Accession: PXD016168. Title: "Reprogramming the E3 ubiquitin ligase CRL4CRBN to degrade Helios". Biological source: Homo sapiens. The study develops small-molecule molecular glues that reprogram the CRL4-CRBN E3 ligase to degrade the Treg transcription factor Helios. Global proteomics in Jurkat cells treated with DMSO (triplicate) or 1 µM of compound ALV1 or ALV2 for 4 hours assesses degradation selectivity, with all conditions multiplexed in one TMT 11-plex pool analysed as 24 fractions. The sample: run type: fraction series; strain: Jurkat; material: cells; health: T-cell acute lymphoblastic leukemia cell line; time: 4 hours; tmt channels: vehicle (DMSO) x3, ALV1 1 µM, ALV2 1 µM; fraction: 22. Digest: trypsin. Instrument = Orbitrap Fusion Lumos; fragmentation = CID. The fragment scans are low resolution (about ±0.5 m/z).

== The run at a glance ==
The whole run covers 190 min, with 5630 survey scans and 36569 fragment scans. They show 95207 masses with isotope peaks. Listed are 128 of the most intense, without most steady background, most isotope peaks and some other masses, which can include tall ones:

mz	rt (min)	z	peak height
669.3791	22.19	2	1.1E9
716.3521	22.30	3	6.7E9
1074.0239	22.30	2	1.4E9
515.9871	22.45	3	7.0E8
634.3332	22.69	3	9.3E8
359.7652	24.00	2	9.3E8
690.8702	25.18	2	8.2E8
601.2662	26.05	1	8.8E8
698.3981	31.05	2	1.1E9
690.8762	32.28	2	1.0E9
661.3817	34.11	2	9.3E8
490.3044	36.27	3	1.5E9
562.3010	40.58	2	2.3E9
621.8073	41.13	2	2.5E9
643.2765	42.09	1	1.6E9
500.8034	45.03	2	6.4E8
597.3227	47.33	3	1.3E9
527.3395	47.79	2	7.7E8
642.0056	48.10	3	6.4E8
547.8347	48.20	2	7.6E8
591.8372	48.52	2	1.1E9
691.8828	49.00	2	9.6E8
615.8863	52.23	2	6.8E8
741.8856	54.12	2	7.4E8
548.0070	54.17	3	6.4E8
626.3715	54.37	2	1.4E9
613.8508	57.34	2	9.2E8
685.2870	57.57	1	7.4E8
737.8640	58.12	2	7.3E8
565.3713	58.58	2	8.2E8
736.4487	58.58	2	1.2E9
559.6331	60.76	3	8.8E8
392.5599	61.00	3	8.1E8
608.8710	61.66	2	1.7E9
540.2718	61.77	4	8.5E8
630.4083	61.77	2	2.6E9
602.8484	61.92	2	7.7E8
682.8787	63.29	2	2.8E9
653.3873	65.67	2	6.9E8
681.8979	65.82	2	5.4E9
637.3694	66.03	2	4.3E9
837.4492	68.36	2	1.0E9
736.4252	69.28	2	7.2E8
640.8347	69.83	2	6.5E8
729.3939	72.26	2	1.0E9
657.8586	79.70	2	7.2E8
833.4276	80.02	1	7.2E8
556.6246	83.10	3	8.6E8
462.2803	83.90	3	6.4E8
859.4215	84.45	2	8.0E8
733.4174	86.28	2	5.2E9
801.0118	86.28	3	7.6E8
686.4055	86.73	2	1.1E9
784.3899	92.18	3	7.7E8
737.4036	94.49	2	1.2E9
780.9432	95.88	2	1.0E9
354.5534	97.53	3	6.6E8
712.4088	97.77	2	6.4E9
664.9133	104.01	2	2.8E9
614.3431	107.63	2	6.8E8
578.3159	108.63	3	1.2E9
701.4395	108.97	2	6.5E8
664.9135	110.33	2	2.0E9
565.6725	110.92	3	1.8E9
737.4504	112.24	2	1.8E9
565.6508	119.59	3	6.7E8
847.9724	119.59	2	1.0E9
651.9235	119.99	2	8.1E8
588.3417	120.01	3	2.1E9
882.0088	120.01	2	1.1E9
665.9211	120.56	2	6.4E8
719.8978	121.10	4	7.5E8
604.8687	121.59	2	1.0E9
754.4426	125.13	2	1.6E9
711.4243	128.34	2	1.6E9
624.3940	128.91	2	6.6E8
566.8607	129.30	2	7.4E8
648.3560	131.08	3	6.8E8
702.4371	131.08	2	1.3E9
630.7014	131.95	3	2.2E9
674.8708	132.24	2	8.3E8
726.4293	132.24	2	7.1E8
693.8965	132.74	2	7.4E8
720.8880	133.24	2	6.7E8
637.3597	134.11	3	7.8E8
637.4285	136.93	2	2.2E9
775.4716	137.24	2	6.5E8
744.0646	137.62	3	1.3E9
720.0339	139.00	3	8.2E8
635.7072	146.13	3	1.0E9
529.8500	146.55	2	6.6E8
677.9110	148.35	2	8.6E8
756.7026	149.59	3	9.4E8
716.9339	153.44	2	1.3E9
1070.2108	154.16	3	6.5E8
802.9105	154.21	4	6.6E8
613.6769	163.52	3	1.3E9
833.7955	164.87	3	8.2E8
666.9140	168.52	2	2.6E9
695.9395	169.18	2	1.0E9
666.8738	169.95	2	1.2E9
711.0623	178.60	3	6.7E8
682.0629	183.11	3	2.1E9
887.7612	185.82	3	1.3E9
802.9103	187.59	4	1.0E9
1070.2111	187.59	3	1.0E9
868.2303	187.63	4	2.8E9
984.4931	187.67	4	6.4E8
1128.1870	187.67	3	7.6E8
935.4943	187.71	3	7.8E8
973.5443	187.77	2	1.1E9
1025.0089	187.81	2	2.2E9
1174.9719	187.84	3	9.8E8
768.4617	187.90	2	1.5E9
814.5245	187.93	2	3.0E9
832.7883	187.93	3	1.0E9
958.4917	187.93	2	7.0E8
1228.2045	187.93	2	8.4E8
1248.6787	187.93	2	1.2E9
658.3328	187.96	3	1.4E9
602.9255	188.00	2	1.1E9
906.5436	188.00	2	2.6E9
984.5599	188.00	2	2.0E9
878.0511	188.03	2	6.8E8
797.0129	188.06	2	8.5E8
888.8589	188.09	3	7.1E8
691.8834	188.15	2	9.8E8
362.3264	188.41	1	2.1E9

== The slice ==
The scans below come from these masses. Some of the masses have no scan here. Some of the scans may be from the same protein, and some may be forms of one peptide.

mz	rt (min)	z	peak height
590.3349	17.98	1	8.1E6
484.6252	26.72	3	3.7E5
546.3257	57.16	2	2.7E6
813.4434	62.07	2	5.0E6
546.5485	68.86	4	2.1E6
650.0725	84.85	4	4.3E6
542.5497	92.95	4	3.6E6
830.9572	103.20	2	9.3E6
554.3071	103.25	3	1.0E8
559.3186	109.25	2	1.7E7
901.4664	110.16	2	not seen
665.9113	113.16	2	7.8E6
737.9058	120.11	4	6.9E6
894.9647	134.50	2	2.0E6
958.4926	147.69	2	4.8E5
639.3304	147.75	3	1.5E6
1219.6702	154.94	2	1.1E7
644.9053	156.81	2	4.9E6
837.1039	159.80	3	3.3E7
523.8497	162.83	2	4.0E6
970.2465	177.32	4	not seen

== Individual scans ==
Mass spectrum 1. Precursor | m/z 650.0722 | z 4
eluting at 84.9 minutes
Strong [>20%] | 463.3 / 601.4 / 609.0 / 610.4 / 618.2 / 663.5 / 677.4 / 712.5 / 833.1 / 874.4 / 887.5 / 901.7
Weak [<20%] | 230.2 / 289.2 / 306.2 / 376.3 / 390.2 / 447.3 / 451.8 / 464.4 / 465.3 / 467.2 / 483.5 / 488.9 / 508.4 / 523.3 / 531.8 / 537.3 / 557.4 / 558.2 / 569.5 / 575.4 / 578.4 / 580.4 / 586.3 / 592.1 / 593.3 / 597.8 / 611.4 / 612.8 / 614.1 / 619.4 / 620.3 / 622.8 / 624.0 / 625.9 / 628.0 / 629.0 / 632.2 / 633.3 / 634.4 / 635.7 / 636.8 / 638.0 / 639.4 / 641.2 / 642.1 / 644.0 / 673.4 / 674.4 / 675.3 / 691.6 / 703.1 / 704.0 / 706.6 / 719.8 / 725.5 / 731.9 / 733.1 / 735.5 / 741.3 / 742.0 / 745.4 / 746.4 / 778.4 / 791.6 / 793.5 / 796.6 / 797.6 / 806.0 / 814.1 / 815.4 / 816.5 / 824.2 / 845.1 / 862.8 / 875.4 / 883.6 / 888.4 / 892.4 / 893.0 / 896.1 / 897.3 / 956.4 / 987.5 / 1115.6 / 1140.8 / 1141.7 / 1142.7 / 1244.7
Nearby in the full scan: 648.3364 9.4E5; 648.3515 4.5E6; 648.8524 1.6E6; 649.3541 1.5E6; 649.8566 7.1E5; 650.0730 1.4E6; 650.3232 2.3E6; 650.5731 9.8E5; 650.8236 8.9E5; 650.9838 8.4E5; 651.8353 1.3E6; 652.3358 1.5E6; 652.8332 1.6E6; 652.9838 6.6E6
What each peak is: {"y1": 376.3, "y2": 463.3, "y2 isotope": 464.4, "y12+++": 575.4, "b14+++": 601.4, "y8++": 609.0, "y3": 610.4, "y3 isotope": 611.4, "b15+++": 663.5, "b4": 674.4, "b4 isotope": 675.3, "y9++": 677.4, "b10++": 691.6, "b16+++": 712.5, "b11++": 719.8, "y10++": 742.0, "b5": 745.4, "b5 isotope": 746.4, "y4-H2O": 778.4, "y4": 796.6, "y11++": 806.0, "b13++": 833.1, "b6": 874.4, "b6 isotope": 875.4, "b14++": 901.7, "b7": 987.5, "b8": 1115.6, "y7-H2O": 1141.7, "b9": 1244.7}
Ranking: {"[TMT6plex]-EEGEAEIQEHGPEHWFSK[TMT6plex]": "99%"}
From: HUWE1-associated protein modifying stress responses 1 (HAPSTR1, Q14CZ0)

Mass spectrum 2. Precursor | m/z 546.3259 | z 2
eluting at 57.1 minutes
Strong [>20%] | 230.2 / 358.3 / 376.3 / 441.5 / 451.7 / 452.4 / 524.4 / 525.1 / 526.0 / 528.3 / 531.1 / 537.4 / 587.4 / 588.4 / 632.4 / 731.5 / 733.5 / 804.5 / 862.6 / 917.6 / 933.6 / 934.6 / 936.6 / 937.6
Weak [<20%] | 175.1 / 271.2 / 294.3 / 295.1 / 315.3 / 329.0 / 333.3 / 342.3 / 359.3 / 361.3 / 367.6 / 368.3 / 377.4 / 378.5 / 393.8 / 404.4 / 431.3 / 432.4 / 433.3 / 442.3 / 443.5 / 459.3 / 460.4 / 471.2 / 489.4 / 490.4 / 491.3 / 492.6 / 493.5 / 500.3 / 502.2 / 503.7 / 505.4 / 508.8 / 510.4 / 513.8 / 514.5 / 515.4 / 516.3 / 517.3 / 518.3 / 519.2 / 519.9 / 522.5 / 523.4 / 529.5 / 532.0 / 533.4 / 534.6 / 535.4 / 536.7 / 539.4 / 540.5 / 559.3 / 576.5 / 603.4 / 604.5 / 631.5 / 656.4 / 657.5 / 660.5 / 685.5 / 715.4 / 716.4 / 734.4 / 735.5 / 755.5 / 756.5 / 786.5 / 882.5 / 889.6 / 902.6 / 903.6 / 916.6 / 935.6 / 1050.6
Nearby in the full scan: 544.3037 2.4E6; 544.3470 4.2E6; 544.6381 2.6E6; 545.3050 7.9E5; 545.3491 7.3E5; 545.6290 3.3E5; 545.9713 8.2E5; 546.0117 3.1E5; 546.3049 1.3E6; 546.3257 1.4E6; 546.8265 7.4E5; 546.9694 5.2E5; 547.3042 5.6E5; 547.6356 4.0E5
What each peak is: {"y1": 175.1, "y2-NH3 or y5-H2O++": 271.2, "a1": 333.3, "y3-NH3": 342.3, "y3": 359.3, "b1": 361.3, "a2": 404.4, "b2": 432.4, "b2 isotope": 433.3, "y4": 460.4, "a3": 505.4, "b3-H2O": 515.4, "b3": 533.4, "prec-H2O++": 537.4, "y5": 559.3, "b4": 632.4, "y6": 660.5, "b5-H2O": 715.4, "b5-H2O isotope": 716.4, "y7": 731.5, "b5": 733.5, "b5 isotope": 734.4, "b6-H2O": 786.5, "b6": 804.5, "a7": 889.6, "b7": 917.6}
Ranking: {"[TMT6plex]-MATVTALR": "99%"}
From: Fructose-bisphosphate aldolase A (ALDOA, P04075) (or a close relative)

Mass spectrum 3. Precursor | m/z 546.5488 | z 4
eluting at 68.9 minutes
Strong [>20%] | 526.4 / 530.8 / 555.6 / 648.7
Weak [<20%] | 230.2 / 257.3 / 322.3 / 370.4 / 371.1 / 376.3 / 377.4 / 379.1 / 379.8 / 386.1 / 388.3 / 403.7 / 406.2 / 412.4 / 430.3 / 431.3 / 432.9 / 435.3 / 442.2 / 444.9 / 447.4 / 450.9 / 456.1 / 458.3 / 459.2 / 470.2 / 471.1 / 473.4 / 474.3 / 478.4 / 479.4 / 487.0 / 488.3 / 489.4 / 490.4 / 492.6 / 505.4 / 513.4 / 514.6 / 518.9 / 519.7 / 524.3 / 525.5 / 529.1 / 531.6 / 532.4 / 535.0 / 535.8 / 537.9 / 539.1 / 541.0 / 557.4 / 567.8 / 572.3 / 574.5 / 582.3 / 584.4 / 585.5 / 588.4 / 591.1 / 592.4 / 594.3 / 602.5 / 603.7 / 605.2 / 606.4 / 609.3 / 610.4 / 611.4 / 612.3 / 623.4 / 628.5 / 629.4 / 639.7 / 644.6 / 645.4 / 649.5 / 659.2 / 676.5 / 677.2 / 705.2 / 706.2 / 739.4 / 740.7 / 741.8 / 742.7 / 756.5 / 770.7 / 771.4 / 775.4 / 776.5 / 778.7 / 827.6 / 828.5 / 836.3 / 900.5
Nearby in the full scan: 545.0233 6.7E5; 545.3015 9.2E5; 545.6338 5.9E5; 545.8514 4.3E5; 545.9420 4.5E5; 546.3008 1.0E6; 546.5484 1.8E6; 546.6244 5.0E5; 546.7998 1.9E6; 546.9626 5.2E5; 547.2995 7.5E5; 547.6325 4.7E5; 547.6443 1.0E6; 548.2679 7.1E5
What each peak is: {"y1": 376.3, "y1 isotope": 377.4, "b2": 430.3, "b2 isotope": 431.3, "y9+++": 432.9, "y6++": 487.0, "y2": 513.4, "b8++": 537.9, "y7++": 555.6, "y8++": 605.2, "b4": 628.5, "b4 isotope": 629.4, "y9++": 648.7, "y10++": 705.2, "b5": 775.4, "b5 isotope": 776.5}
Ranking: {"[TMT6plex]-SIPTM[Oxidation]LSVHAEQMHK[TMT6plex]": "99%"}
From: Mediator of RNA polymerase II transcription subunit 24 (MED24, O75448)

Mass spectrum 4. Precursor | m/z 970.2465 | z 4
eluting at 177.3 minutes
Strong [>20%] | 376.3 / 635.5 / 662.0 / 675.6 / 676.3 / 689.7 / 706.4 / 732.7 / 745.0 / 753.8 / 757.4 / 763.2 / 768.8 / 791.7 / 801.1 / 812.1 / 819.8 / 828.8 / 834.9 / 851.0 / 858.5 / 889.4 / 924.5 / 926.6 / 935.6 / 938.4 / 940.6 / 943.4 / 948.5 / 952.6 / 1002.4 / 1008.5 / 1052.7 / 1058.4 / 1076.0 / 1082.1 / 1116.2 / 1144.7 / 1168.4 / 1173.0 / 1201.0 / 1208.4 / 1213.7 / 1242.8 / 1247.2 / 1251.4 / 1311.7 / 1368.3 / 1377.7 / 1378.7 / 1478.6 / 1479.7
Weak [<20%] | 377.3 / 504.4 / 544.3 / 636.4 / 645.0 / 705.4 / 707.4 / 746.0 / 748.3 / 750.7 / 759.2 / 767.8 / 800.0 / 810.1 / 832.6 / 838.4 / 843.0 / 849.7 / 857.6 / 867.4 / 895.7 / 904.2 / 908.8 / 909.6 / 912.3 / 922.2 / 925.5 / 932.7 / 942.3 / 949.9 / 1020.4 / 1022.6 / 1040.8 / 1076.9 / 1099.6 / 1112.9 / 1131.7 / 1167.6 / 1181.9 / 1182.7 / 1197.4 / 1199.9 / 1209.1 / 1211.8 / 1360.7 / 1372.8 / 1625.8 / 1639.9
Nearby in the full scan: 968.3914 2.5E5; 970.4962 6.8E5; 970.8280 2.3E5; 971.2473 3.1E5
What each peak is: {"y1": 376.3, "y1 isotope": 377.3, "y2": 504.4, "y3": 635.5, "y3 isotope": 636.4, "y4": 706.4, "y4 isotope": 707.4, "b10++": 732.7, "b18+++": 763.2, "b19+++": 801.1, "b20+++": 834.9, "b5": 857.6, "y22+++": 889.4, "y6": 924.5, "y16++": 1022.6, "y17++ or b26+++": 1058.4, "b17++": 1076.0, "b27+++": 1082.1, "b7": 1099.6, "y28+++": 1131.7, "y19++": 1173.0, "b19++": 1201.0, "y20++": 1208.4, "b8": 1213.7, "b20++": 1251.4, "y10-NH3": 1360.7, "y10": 1377.7, "y10 isotope": 1378.7, "y11": 1478.6, "y11 isotope": 1479.7}
Ranking: {"[TMT6plex]-QQIEELENHLATQANNSHITPQDLSMAMQK[TMT6plex]": "99%"}
From: Nucleoporin p58/p45 (NUP58, Q9BVL2)

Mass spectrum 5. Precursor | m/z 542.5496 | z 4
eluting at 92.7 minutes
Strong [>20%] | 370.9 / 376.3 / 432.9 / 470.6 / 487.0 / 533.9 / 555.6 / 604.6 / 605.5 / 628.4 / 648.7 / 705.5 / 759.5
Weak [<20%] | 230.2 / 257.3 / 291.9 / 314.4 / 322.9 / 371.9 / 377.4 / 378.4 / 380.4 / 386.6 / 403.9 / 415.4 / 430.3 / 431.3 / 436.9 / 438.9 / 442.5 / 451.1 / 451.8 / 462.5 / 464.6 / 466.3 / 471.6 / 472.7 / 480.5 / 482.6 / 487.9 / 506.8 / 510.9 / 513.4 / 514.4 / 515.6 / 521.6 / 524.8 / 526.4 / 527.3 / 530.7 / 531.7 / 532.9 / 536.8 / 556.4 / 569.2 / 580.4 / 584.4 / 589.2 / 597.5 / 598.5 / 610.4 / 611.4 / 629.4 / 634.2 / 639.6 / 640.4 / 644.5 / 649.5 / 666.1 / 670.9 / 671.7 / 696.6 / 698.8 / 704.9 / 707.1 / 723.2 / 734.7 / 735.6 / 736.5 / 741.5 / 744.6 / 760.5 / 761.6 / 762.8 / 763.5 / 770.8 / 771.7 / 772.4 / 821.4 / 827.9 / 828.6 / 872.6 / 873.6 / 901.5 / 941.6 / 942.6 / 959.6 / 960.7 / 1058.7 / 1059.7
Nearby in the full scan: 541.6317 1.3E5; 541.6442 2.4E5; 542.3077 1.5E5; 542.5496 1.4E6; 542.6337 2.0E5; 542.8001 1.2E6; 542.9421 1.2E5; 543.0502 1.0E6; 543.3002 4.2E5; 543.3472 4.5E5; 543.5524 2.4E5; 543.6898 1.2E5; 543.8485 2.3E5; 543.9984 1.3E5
Against scan 3, the neutral mass is about 16.00 Da lighter. Shared peaks include that scan's b4, y1, y2, y6++, y7++, y9++, y9+++ and y10++. Shifted by that mass: scan 3's b5 to 759.5.
What each peak is: {"y7+++": 370.9, "y1": 376.3, "y1 isotope": 377.4, "y8+++": 403.9, "b2": 430.3, "b2 isotope": 431.3, "y9+++": 432.9, "b6++": 436.9, "y10+++": 470.6, "b7++": 480.5, "y6++": 487.0, "y2": 513.4, "y7++": 555.6, "b9++": 598.5, "b4-H2O": 610.4, "b4": 628.4, "b4 isotope": 629.4, "y9-H2O++": 639.6, "y3": 644.5, "y9++": 648.7, "b11++": 698.8, "y10++": 704.9, "b5": 759.5, "b5 isotope": 760.5, "b12++": 762.8, "y11++": 770.8, "y4": 772.4, "b6": 872.6, "b6 isotope": 873.6, "y5": 901.5, "b7": 959.6, "b7 isotope": 960.7, "b8": 1058.7}
Ranking: {"[TMT6plex]-SIPTMLSVHAEQMHK[TMT6plex]": "99%"}
From: Mediator of RNA polymerase II transcription subunit 24 (MED24, O75448)

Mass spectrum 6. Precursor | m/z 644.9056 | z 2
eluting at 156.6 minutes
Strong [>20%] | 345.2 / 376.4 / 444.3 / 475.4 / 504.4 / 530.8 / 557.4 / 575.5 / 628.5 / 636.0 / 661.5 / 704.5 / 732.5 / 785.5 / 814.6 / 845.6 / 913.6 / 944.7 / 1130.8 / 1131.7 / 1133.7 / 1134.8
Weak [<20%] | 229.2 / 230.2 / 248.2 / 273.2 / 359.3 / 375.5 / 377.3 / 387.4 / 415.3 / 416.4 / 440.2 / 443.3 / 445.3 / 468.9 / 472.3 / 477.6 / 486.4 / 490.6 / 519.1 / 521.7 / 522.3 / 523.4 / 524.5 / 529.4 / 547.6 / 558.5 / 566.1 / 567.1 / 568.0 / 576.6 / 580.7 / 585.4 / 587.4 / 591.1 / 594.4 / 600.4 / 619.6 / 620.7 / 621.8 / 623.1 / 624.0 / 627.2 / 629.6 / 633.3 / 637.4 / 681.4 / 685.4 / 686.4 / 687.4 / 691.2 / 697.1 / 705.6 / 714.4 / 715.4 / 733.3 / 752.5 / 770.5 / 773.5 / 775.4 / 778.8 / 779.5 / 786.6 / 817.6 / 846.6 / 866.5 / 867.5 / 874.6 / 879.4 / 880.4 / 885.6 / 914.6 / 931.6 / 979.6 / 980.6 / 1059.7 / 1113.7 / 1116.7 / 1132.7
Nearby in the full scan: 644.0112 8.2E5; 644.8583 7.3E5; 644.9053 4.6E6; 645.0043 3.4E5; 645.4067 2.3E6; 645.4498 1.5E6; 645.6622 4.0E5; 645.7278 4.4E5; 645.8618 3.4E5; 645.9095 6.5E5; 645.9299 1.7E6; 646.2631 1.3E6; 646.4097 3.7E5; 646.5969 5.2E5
What each peak is: {"b1": 345.2, "y1-NH3": 359.3, "y1": 376.4, "y1 isotope": 377.3, "a2": 416.4, "b2": 444.3, "b2 isotope": 445.3, "y2": 475.4, "a3": 529.4, "b3": 557.4, "b3 isotope": 558.5, "a4": 600.4, "b4": 628.5, "b4 isotope": 629.6, "prec-H2O++": 636.0, "y3": 661.5, "y4": 732.5, "y4 isotope": 733.3, "b5": 814.6, "y5": 845.6, "y5 isotope": 846.6, "a6": 885.6, "b6": 913.6, "b6 isotope": 914.6, "y6": 944.7}
Ranking: {"[TMT6plex]-DVLAWVK[TMT6plex]": "99%"}
From: HUWE1-associated protein modifying stress responses 1 (HAPSTR1, Q14CZ0)

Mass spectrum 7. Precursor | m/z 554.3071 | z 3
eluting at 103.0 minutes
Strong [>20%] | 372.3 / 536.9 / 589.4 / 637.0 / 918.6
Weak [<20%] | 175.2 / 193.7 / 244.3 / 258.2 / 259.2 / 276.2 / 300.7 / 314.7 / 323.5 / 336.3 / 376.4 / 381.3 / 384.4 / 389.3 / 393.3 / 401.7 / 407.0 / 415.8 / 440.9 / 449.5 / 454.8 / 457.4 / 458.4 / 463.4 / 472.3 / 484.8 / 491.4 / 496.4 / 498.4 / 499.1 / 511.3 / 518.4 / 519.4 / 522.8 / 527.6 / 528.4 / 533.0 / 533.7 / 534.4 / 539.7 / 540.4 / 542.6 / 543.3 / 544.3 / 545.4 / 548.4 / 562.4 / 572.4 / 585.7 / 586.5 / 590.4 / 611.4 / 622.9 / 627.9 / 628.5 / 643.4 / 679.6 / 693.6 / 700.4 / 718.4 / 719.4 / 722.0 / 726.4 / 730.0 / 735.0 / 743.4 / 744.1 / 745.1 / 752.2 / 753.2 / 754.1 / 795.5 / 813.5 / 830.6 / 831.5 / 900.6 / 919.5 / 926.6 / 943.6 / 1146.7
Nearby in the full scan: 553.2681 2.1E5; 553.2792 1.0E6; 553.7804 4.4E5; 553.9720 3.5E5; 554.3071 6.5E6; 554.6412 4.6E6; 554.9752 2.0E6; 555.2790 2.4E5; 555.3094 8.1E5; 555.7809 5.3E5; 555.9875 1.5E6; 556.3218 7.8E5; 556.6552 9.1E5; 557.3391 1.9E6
What each peak is: {"y1": 175.2, "y2": 276.2, "b4++ or y3-NH3": 372.3, "y3": 389.3, "b5++": 415.8, "b6-H2O++": 463.4, "b6++": 472.3, "b2-NH3": 498.4, "y4": 518.4, "y4 isotope": 519.4, "b7++": 536.9, "prec-H2O+++": 548.4, "b8++": 572.4, "y5": 589.4, "y5 isotope": 590.4, "b9++": 637.0, "b10++": 693.6, "y6-H2O": 700.4, "y6": 718.4, "y6 isotope": 719.4, "b4-NH3": 726.4, "b11-H2O++": 735.0, "b11++": 744.1, "y7": 831.5, "y8": 918.6, "y8 isotope": 919.5}
Ranking: {"[TMT6plex]-RELDSIEAELTR": "99%"}
From: HAUS augmin-like complex subunit 1 (HAUS1, Q96CS2)

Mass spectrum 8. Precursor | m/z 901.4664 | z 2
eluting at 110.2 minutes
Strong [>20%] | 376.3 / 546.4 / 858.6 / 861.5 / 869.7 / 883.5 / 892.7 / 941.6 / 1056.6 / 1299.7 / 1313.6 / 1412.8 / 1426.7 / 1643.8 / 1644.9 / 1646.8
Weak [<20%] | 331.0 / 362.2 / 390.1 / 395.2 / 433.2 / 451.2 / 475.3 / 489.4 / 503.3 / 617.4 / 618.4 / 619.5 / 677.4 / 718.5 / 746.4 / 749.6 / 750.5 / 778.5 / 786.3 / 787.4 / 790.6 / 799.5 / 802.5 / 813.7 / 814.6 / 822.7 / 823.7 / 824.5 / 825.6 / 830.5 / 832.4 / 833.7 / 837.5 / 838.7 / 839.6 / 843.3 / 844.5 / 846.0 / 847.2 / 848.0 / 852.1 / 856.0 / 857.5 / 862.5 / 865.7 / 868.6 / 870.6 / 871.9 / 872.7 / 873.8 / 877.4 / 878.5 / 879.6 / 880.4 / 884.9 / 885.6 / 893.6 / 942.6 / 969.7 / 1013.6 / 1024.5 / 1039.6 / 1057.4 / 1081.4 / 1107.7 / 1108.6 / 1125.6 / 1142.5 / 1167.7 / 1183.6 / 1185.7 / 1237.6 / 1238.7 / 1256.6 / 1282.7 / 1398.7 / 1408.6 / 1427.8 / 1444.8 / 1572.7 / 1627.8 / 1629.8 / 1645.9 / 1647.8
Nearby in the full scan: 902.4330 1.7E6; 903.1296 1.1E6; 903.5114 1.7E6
What each peak is: {"a1": 362.2, "y1": 376.3, "b1": 390.1, "a2": 475.3, "y2": 489.4, "b2": 503.3, "y3": 546.4, "b3": 617.4, "b3 isotope": 618.4, "y4": 677.4, "a4": 718.5, "b4": 746.4, "y5": 778.5, "b5-NH3": 844.5, "b5": 861.5, "b5 isotope": 862.5, "prec-H2O++": 892.7, "y6": 941.6, "y6 isotope": 942.6, "b6": 1024.5, "y7-NH3": 1039.6, "y7": 1056.6, "y7 isotope": 1057.4, "b7-H2O": 1107.7, "b7": 1125.6, "y8-H2O": 1167.7, "y8": 1185.7, "b8-H2O": 1238.7, "b8": 1256.6, "y9-NH3": 1282.7, "y9": 1299.7, "b9": 1313.6, "a10": 1398.7, "b10-H2O": 1408.6, "y10": 1412.8, "b10": 1426.7, "b10 isotope": 1427.8}
Ranking: {"[TMT6plex]-C[Carbamidomethyl]LNEDYTMGLK[TMT6plex]": "99%"}
From: Spindle and kinetochore-associated protein 3 (SKA3, Q8IX90)

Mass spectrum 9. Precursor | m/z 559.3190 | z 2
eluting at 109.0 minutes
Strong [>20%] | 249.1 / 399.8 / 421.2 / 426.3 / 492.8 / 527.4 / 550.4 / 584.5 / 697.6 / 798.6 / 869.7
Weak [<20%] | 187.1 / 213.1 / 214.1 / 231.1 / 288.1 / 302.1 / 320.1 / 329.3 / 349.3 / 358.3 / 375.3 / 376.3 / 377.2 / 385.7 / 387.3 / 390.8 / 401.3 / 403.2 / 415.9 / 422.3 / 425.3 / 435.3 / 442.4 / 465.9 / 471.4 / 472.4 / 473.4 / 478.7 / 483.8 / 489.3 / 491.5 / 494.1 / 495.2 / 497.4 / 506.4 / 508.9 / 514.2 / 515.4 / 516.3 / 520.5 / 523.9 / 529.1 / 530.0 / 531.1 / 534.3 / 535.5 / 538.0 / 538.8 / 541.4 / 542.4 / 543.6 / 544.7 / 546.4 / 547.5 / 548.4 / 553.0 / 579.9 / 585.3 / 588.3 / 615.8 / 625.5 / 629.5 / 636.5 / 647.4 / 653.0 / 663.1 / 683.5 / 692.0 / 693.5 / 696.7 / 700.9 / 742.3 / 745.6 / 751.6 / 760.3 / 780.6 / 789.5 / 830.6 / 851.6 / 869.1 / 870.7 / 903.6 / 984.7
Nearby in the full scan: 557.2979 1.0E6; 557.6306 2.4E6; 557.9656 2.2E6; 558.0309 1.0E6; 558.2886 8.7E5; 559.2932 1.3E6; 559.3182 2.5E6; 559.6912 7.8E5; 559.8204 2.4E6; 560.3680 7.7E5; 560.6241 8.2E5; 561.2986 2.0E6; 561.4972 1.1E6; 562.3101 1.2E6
What each peak is: {"y2-H2O": 231.1, "y2": 249.1, "y3-H2O": 302.1, "y3": 320.1, "y4-H2O": 403.2, "y4": 421.2, "y4 isotope": 422.3, "b2": 471.4, "b2 isotope": 472.4, "y5": 534.3, "y5 isotope": 535.5, "prec-H2O++": 550.4, "b3": 584.5, "b3 isotope": 585.3, "y6": 647.4, "b4": 697.6, "y7": 760.3, "b5": 798.6, "b6": 869.7, "b6 isotope": 870.7, "b7": 984.7}
Ranking: {"[TMT6plex]-QLLLTADD": "99%"}
From: Fructose-bisphosphate aldolase A (ALDOA, P04075)

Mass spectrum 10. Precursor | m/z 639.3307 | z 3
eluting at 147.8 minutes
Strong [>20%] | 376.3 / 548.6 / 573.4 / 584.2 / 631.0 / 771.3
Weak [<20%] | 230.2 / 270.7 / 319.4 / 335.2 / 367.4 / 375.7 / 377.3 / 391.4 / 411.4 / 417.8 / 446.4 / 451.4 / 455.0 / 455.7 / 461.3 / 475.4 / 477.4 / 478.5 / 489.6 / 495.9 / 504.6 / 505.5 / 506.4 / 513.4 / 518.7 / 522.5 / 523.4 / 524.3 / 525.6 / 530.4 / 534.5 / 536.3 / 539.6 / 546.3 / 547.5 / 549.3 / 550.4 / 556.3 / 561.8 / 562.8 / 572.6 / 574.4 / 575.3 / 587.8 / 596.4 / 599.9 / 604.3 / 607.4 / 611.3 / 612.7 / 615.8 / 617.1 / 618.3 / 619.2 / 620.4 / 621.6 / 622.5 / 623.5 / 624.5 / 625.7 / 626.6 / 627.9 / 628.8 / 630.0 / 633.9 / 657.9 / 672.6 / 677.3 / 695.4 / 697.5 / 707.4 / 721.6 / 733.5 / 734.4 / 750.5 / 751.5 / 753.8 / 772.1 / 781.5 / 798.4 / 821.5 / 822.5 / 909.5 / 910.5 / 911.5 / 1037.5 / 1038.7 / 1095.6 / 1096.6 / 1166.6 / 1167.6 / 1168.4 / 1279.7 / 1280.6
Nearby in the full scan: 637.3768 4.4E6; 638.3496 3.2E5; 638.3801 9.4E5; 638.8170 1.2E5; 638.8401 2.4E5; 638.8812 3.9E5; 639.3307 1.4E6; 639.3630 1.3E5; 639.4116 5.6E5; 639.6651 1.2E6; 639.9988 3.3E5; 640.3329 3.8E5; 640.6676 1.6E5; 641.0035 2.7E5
What each peak is: {"y3++": 319.4, "y1": 376.3, "y1 isotope": 377.3, "y5++": 411.4, "y6++": 504.6, "y2-NH3": 506.4, "y2": 523.4, "y2 isotope": 524.3, "b6++": 548.6, "b7++": 584.2, "b3": 618.3, "b3 isotope": 619.2, "y3-NH3": 620.4, "b9++": 697.5, "y9++": 707.4, "y4-NH3": 733.5, "y4": 750.5, "b10++": 771.3, "b4": 781.5, "y5": 821.5, "b5": 909.5, "b5 isotope": 910.5, "b6": 1095.6, "b7": 1166.6, "b8": 1279.7}
Ranking: {"[TMT6plex]-WSDYQWAINM[Oxidation]K[TMT6plex]": "99%"}
From: Mediator of RNA polymerase II transcription subunit 24 (MED24, O75448)

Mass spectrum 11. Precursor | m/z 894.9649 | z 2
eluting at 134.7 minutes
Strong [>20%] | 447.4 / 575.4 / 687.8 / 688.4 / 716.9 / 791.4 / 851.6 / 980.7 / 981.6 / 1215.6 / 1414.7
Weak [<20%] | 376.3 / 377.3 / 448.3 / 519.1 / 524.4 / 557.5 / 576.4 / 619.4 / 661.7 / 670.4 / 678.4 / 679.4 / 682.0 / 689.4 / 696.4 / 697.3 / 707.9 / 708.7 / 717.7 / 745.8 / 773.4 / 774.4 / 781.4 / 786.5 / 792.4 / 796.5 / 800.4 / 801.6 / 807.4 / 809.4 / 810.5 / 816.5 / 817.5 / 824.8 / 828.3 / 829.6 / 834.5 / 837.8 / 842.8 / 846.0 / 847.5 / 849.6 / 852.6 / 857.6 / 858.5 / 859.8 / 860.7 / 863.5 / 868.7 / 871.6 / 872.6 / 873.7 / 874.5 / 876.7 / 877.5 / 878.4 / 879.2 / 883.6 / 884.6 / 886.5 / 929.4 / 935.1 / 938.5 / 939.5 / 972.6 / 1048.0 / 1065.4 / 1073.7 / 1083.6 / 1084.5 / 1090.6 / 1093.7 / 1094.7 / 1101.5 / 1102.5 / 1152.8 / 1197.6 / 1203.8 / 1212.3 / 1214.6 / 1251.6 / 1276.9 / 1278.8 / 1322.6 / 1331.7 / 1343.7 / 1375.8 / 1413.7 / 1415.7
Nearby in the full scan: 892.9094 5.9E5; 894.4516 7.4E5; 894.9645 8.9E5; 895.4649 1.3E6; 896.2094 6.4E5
What each peak is: {"y1": 376.3, "y2": 447.4, "y2 isotope": 448.3, "y3-H2O": 557.5, "y3": 575.4, "y3 isotope": 576.4, "b7-H2O": 678.4, "y4": 688.4, "y4 isotope": 689.4, "b7": 696.4, "y11++": 716.9, "b8-H2O": 791.4, "b8": 809.4, "y5-NH3": 834.5, "y5": 851.6, "b9": 938.5, "b9 isotope": 939.5, "y6": 980.7, "b10-H2O": 1083.6, "b10-H2O isotope": 1084.5, "y7": 1093.7, "b10": 1101.5, "b11": 1214.6, "b13": 1413.7}
Ranking: {"[Acetyl]-GEEGPPSLEYIQAK[TMT6plex]": "99%"}
From: Phosphatidylinositol-3,5-bisphosphate 3-phosphatase MTMR4 (MTMR4, Q9NYA4)

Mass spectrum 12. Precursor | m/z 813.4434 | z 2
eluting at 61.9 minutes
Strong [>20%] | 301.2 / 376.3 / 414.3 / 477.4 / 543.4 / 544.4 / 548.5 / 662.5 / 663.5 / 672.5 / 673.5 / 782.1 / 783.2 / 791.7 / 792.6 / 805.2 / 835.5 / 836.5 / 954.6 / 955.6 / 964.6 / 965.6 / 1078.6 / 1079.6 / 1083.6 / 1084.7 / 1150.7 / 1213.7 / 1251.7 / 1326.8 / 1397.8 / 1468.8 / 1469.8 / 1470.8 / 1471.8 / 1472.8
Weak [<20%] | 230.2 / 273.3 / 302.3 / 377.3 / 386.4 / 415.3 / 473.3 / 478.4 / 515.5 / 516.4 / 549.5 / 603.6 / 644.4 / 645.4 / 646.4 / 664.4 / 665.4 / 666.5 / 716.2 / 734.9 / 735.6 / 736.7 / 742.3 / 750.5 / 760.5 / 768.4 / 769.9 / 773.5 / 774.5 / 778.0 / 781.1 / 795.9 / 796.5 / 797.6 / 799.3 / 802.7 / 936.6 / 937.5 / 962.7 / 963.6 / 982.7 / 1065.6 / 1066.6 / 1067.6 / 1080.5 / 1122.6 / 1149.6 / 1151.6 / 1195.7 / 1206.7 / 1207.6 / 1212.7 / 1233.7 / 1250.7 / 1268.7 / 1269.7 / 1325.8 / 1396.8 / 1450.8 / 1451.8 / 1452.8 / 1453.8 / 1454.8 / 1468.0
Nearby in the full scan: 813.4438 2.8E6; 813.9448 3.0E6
What each peak is: {"a1": 273.3, "b1": 301.2, "y1": 376.3, "y1 isotope": 377.3, "a2": 386.4, "b2": 414.3, "b2 isotope": 415.3, "y2": 477.4, "y2 isotope": 478.4, "a3": 515.5, "b3": 543.4, "y3": 548.5, "a4 or y4-H2O": 644.4, "y4-NH3": 645.4, "y4-NH3 isotope": 646.4, "y4": 662.5, "b4": 672.5, "y5-H2O": 773.5, "y5-NH3": 774.5, "y5": 791.7, "y5 isotope": 792.6, "b5": 835.5, "y6": 954.6, "b6": 964.6, "y7-H2O": 1065.6, "y7-NH3": 1066.6, "y7-NH3 isotope": 1067.6, "b7": 1078.6, "y7": 1083.6, "b8": 1149.6, "y8": 1212.7, "b9-NH3": 1233.7, "b9": 1250.7, "y9": 1325.8}
Ranking: {"[TMT6plex]-ALEEYENATK[TMT6plex]": "99%"}
From: Intraflagellar transport protein 56 (IFT56, A0AVF1)

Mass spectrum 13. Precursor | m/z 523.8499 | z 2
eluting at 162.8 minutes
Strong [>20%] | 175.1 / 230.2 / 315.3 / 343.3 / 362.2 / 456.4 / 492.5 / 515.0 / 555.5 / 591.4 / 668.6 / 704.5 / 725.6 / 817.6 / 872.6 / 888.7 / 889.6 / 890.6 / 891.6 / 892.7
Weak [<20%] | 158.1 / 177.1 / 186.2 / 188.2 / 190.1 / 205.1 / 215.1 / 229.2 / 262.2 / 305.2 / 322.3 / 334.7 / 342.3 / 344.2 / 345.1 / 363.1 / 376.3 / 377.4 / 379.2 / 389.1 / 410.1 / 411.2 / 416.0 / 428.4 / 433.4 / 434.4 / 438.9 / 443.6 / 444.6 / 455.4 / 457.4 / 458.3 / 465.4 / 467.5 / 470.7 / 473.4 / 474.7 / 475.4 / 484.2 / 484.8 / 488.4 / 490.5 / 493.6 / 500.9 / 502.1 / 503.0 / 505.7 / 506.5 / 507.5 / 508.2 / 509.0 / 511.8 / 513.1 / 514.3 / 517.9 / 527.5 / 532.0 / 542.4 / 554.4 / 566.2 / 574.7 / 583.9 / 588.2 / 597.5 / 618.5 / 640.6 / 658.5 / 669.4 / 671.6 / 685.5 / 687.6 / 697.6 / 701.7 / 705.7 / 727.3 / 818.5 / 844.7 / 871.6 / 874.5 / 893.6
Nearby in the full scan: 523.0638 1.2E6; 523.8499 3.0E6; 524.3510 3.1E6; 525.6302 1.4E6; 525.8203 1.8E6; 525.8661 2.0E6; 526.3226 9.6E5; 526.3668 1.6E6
What each peak is: {"y1-NH3": 158.1, "y1": 175.1, "y2-NH3": 305.2, "a1": 315.3, "y2": 322.3, "b1": 343.3, "y3-NH3": 362.2, "y3-NH3 isotope": 363.1, "y3": 379.2, "a2": 428.4, "b2": 456.4, "b2 isotope": 457.4, "y4-NH3": 475.4, "y4": 492.5, "y4 isotope": 493.6, "prec-H2O++": 515.0, "a3": 527.5, "b3": 555.5, "y5": 591.4, "a4": 640.6, "b4": 668.6, "b4 isotope": 669.4, "y6": 704.5, "y6 isotope": 705.7, "b5": 725.6, "a6": 844.7, "b6": 872.6}
Ranking: {"[TMT6plex]-ILVLGFR": "99%"}
From: Neutral alpha-glucosidase C (GANC, Q8TET4)

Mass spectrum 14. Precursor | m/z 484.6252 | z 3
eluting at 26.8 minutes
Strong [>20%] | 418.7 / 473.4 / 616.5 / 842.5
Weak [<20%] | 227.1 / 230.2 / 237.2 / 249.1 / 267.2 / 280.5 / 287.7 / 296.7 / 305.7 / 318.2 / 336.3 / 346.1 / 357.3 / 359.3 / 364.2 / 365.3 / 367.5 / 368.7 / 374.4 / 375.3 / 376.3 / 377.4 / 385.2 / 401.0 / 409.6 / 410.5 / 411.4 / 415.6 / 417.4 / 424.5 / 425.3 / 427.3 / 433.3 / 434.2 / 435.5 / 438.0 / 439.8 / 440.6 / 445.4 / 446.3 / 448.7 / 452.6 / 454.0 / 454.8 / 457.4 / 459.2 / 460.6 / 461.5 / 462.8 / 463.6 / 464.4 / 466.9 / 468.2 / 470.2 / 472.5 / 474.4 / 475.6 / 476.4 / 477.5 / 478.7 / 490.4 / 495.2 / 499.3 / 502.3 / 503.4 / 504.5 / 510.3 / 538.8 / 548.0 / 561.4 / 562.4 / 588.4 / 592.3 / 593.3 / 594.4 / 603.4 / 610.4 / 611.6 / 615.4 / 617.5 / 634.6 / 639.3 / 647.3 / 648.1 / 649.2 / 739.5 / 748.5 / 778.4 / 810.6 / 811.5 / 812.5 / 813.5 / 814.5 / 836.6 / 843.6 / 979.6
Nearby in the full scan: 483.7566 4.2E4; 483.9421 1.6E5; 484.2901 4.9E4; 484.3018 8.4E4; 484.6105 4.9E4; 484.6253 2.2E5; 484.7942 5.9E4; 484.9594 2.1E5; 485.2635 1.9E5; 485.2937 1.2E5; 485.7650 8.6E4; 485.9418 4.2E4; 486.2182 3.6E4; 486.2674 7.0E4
What each peak is: {"y3++": 305.7, "y1": 376.3, "y1 isotope": 377.4, "y5++": 418.7, "y2": 473.4, "y2 isotope": 474.4, "y6++": 475.6, "prec-H2O+++": 478.7, "b7++": 490.4, "b3": 503.4, "b3 isotope": 504.5, "b8++": 538.8, "y3": 610.4, "b4": 616.5, "b4 isotope": 617.5, "y5": 836.6, "b6": 842.5, "b6 isotope": 843.6}
Ranking: {"[TMT6plex]-SSVIPEHPK[TMT6plex]": "98%"}
From: Ubiquitin carboxyl-terminal hydrolase 42 (USP42, Q9H9J4)

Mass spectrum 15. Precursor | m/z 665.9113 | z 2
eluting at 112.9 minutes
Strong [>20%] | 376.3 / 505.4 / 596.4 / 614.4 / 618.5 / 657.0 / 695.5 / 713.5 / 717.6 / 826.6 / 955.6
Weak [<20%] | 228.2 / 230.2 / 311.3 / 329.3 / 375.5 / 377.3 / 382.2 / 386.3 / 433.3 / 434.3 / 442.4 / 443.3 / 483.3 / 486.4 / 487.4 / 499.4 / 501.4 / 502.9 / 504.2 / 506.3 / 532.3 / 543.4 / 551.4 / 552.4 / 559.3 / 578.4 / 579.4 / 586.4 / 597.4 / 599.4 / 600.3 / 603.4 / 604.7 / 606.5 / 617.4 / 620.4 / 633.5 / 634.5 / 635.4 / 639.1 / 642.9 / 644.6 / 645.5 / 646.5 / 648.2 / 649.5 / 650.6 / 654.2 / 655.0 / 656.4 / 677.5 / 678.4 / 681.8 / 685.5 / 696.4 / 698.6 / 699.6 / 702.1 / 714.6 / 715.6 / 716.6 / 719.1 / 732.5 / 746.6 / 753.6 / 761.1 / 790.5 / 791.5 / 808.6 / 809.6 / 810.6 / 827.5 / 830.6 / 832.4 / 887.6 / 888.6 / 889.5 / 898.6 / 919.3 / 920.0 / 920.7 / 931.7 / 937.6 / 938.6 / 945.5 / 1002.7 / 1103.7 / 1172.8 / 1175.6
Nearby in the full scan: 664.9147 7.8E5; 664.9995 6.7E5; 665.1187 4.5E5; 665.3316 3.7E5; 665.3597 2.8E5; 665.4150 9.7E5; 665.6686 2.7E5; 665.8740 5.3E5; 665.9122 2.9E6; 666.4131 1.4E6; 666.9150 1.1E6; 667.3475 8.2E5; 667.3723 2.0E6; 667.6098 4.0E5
What each peak is: {"b2": 228.2, "b3-H2O": 311.3, "b3": 329.3, "y1": 376.3, "y1 isotope": 377.3, "b4-H2O": 382.2, "b5-H2O": 483.3, "y2-H2O": 487.4, "b5": 501.4, "y2": 505.4, "y2 isotope": 506.3, "y8++": 552.4, "b6-H2O": 596.4, "b6": 614.4, "y3": 618.5, "prec-H2O++": 657.0, "a7": 685.5, "b7-H2O": 695.5, "y4-H2O": 699.6, "b7": 713.5, "b7 isotope": 714.6, "y4": 717.6, "b8-H2O": 808.6, "b8": 826.6, "b8 isotope": 827.5, "y5": 830.6, "y6": 931.7, "b9-H2O": 937.6, "b9": 955.6, "y7": 1002.7, "y8": 1103.7}
Ranking: {"NLTATLVLEK[TMT6plex]": "99%"}
From: HAUS augmin-like complex subunit 1 (HAUS1, Q96CS2)

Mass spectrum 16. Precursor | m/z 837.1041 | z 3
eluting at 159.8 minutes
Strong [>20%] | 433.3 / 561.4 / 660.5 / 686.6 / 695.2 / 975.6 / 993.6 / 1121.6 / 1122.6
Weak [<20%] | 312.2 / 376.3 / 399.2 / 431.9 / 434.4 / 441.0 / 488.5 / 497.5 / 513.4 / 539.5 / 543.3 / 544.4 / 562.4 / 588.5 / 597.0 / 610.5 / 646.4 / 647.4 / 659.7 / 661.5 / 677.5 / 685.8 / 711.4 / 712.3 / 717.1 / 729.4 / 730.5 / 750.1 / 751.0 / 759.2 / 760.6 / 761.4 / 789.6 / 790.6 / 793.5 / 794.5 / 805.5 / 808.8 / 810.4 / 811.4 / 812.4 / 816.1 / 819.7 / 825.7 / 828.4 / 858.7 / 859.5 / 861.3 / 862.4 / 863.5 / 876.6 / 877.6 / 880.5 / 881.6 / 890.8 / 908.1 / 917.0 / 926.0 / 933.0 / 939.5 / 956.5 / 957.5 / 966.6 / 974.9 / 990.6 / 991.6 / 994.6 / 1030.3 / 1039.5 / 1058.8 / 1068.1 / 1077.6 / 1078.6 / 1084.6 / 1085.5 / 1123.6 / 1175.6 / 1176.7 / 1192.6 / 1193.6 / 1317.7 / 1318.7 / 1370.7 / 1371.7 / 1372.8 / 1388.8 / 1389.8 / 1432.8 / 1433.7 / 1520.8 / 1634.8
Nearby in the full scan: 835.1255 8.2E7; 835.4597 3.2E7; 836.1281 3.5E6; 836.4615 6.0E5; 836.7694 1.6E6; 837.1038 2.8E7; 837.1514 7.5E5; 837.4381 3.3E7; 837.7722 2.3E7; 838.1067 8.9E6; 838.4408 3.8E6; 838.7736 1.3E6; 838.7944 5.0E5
What each peak is: {"y1": 376.3, "y2": 433.3, "y2 isotope": 434.4, "y3-NH3": 544.4, "y3": 561.4, "y3 isotope": 562.4, "y9++": 597.0, "y4": 660.5, "y4 isotope": 661.5, "y11++": 695.2, "b10++": 717.1, "y12++": 759.2, "b11++": 760.6, "y5": 789.6, "y5 isotope": 790.6, "b4": 793.5, "b4 isotope": 794.5, "b13++": 861.3, "y6": 876.6, "y6 isotope": 877.6, "b5": 880.5, "b5 isotope": 881.6, "b6-H2O": 975.6, "y7": 990.6, "y7 isotope": 991.6, "b6": 993.6, "y8": 1077.6, "b7": 1121.6, "y9-NH3": 1175.6, "y9": 1192.6, "y9 isotope": 1193.6, "b9": 1317.7, "y11-H2O": 1370.7, "y11": 1388.8, "y11 isotope": 1389.8, "b10": 1432.8}
Ranking: {"[TMT6plex]-ETWFSLQPVDSNSEVQGK[TMT6plex]": "99%"}
From: Ras GTPase-activating protein 2 (RASA2, Q15283)

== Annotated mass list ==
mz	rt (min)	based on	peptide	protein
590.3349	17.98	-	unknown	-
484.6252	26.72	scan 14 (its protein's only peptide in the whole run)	[TMT6plex]-SSVIPEHPK[TMT6plex]	USP42 (rests on one peptide)
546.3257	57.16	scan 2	[TMT6plex]-MATVTALR	ALDOA (or a close relative)
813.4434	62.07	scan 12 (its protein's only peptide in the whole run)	[TMT6plex]-ALEEYENATK[TMT6plex]	IFT56 (rests on one peptide)
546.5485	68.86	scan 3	[TMT6plex]-SIPTM[Oxidation]LSVHAEQMHK[TMT6plex]	MED24
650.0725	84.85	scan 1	[TMT6plex]-EEGEAEIQEHGPEHWFSK[TMT6plex]	HAPSTR1
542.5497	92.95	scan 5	[TMT6plex]-SIPTMLSVHAEQMHK[TMT6plex]	MED24
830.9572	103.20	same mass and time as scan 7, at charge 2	[TMT6plex]-RELDSIEAELTR	HAUS1
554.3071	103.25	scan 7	[TMT6plex]-RELDSIEAELTR	HAUS1
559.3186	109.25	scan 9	[TMT6plex]-QLLLTADD	ALDOA
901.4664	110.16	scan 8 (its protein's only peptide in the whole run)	[TMT6plex]-C[Carbamidomethyl]LNEDYTMGLK[TMT6plex]	SKA3 (rests on one peptide)
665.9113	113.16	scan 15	NLTATLVLEK[TMT6plex]	HAUS1
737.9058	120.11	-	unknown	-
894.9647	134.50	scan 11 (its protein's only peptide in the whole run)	[Acetyl]-GEEGPPSLEYIQAK[TMT6plex]	MTMR4 (rests on one peptide)
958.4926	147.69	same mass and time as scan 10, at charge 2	[TMT6plex]-WSDYQWAINM[Oxidation]K[TMT6plex]	MED24
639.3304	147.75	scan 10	[TMT6plex]-WSDYQWAINM[Oxidation]K[TMT6plex]	MED24
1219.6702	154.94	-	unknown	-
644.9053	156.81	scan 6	[TMT6plex]-DVLAWVK[TMT6plex]	HAPSTR1
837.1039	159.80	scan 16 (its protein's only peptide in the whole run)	[TMT6plex]-ETWFSLQPVDSNSEVQGK[TMT6plex]	RASA2 (rests on one peptide)
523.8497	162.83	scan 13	[TMT6plex]-ILVLGFR	GANC
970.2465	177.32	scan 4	[TMT6plex]-QQIEELENHLATQANNSHITPQDLSMAMQK[TMT6plex]	NUP58

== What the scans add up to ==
- Scans 1 and 6: 2 peptides of HUWE1-associated protein modifying stress responses 1 (HAPSTR1, Q14CZ0). These scans cover residues 6-23 and 126-132 of its 275 residues.
- Scans 2 and 9: 2 peptides of Fructose-bisphosphate aldolase A (ALDOA, P04075). These scans cover residues 61-68 and 251-258 of its 364 residues. 1 of the peptides could also come from a close relative.
- Scans 3, 5 and 10: 2 peptides of Mediator of RNA polymerase II transcription subunit 24 (MED24, O75448). These scans cover residues 18-28 and 224-238 of its 989 residues.
- Scans 7 and 15: 2 peptides of HAUS augmin-like complex subunit 1 (HAUS1, Q96CS2). These scans cover residues 146-155 and 260-271 of its 278 residues.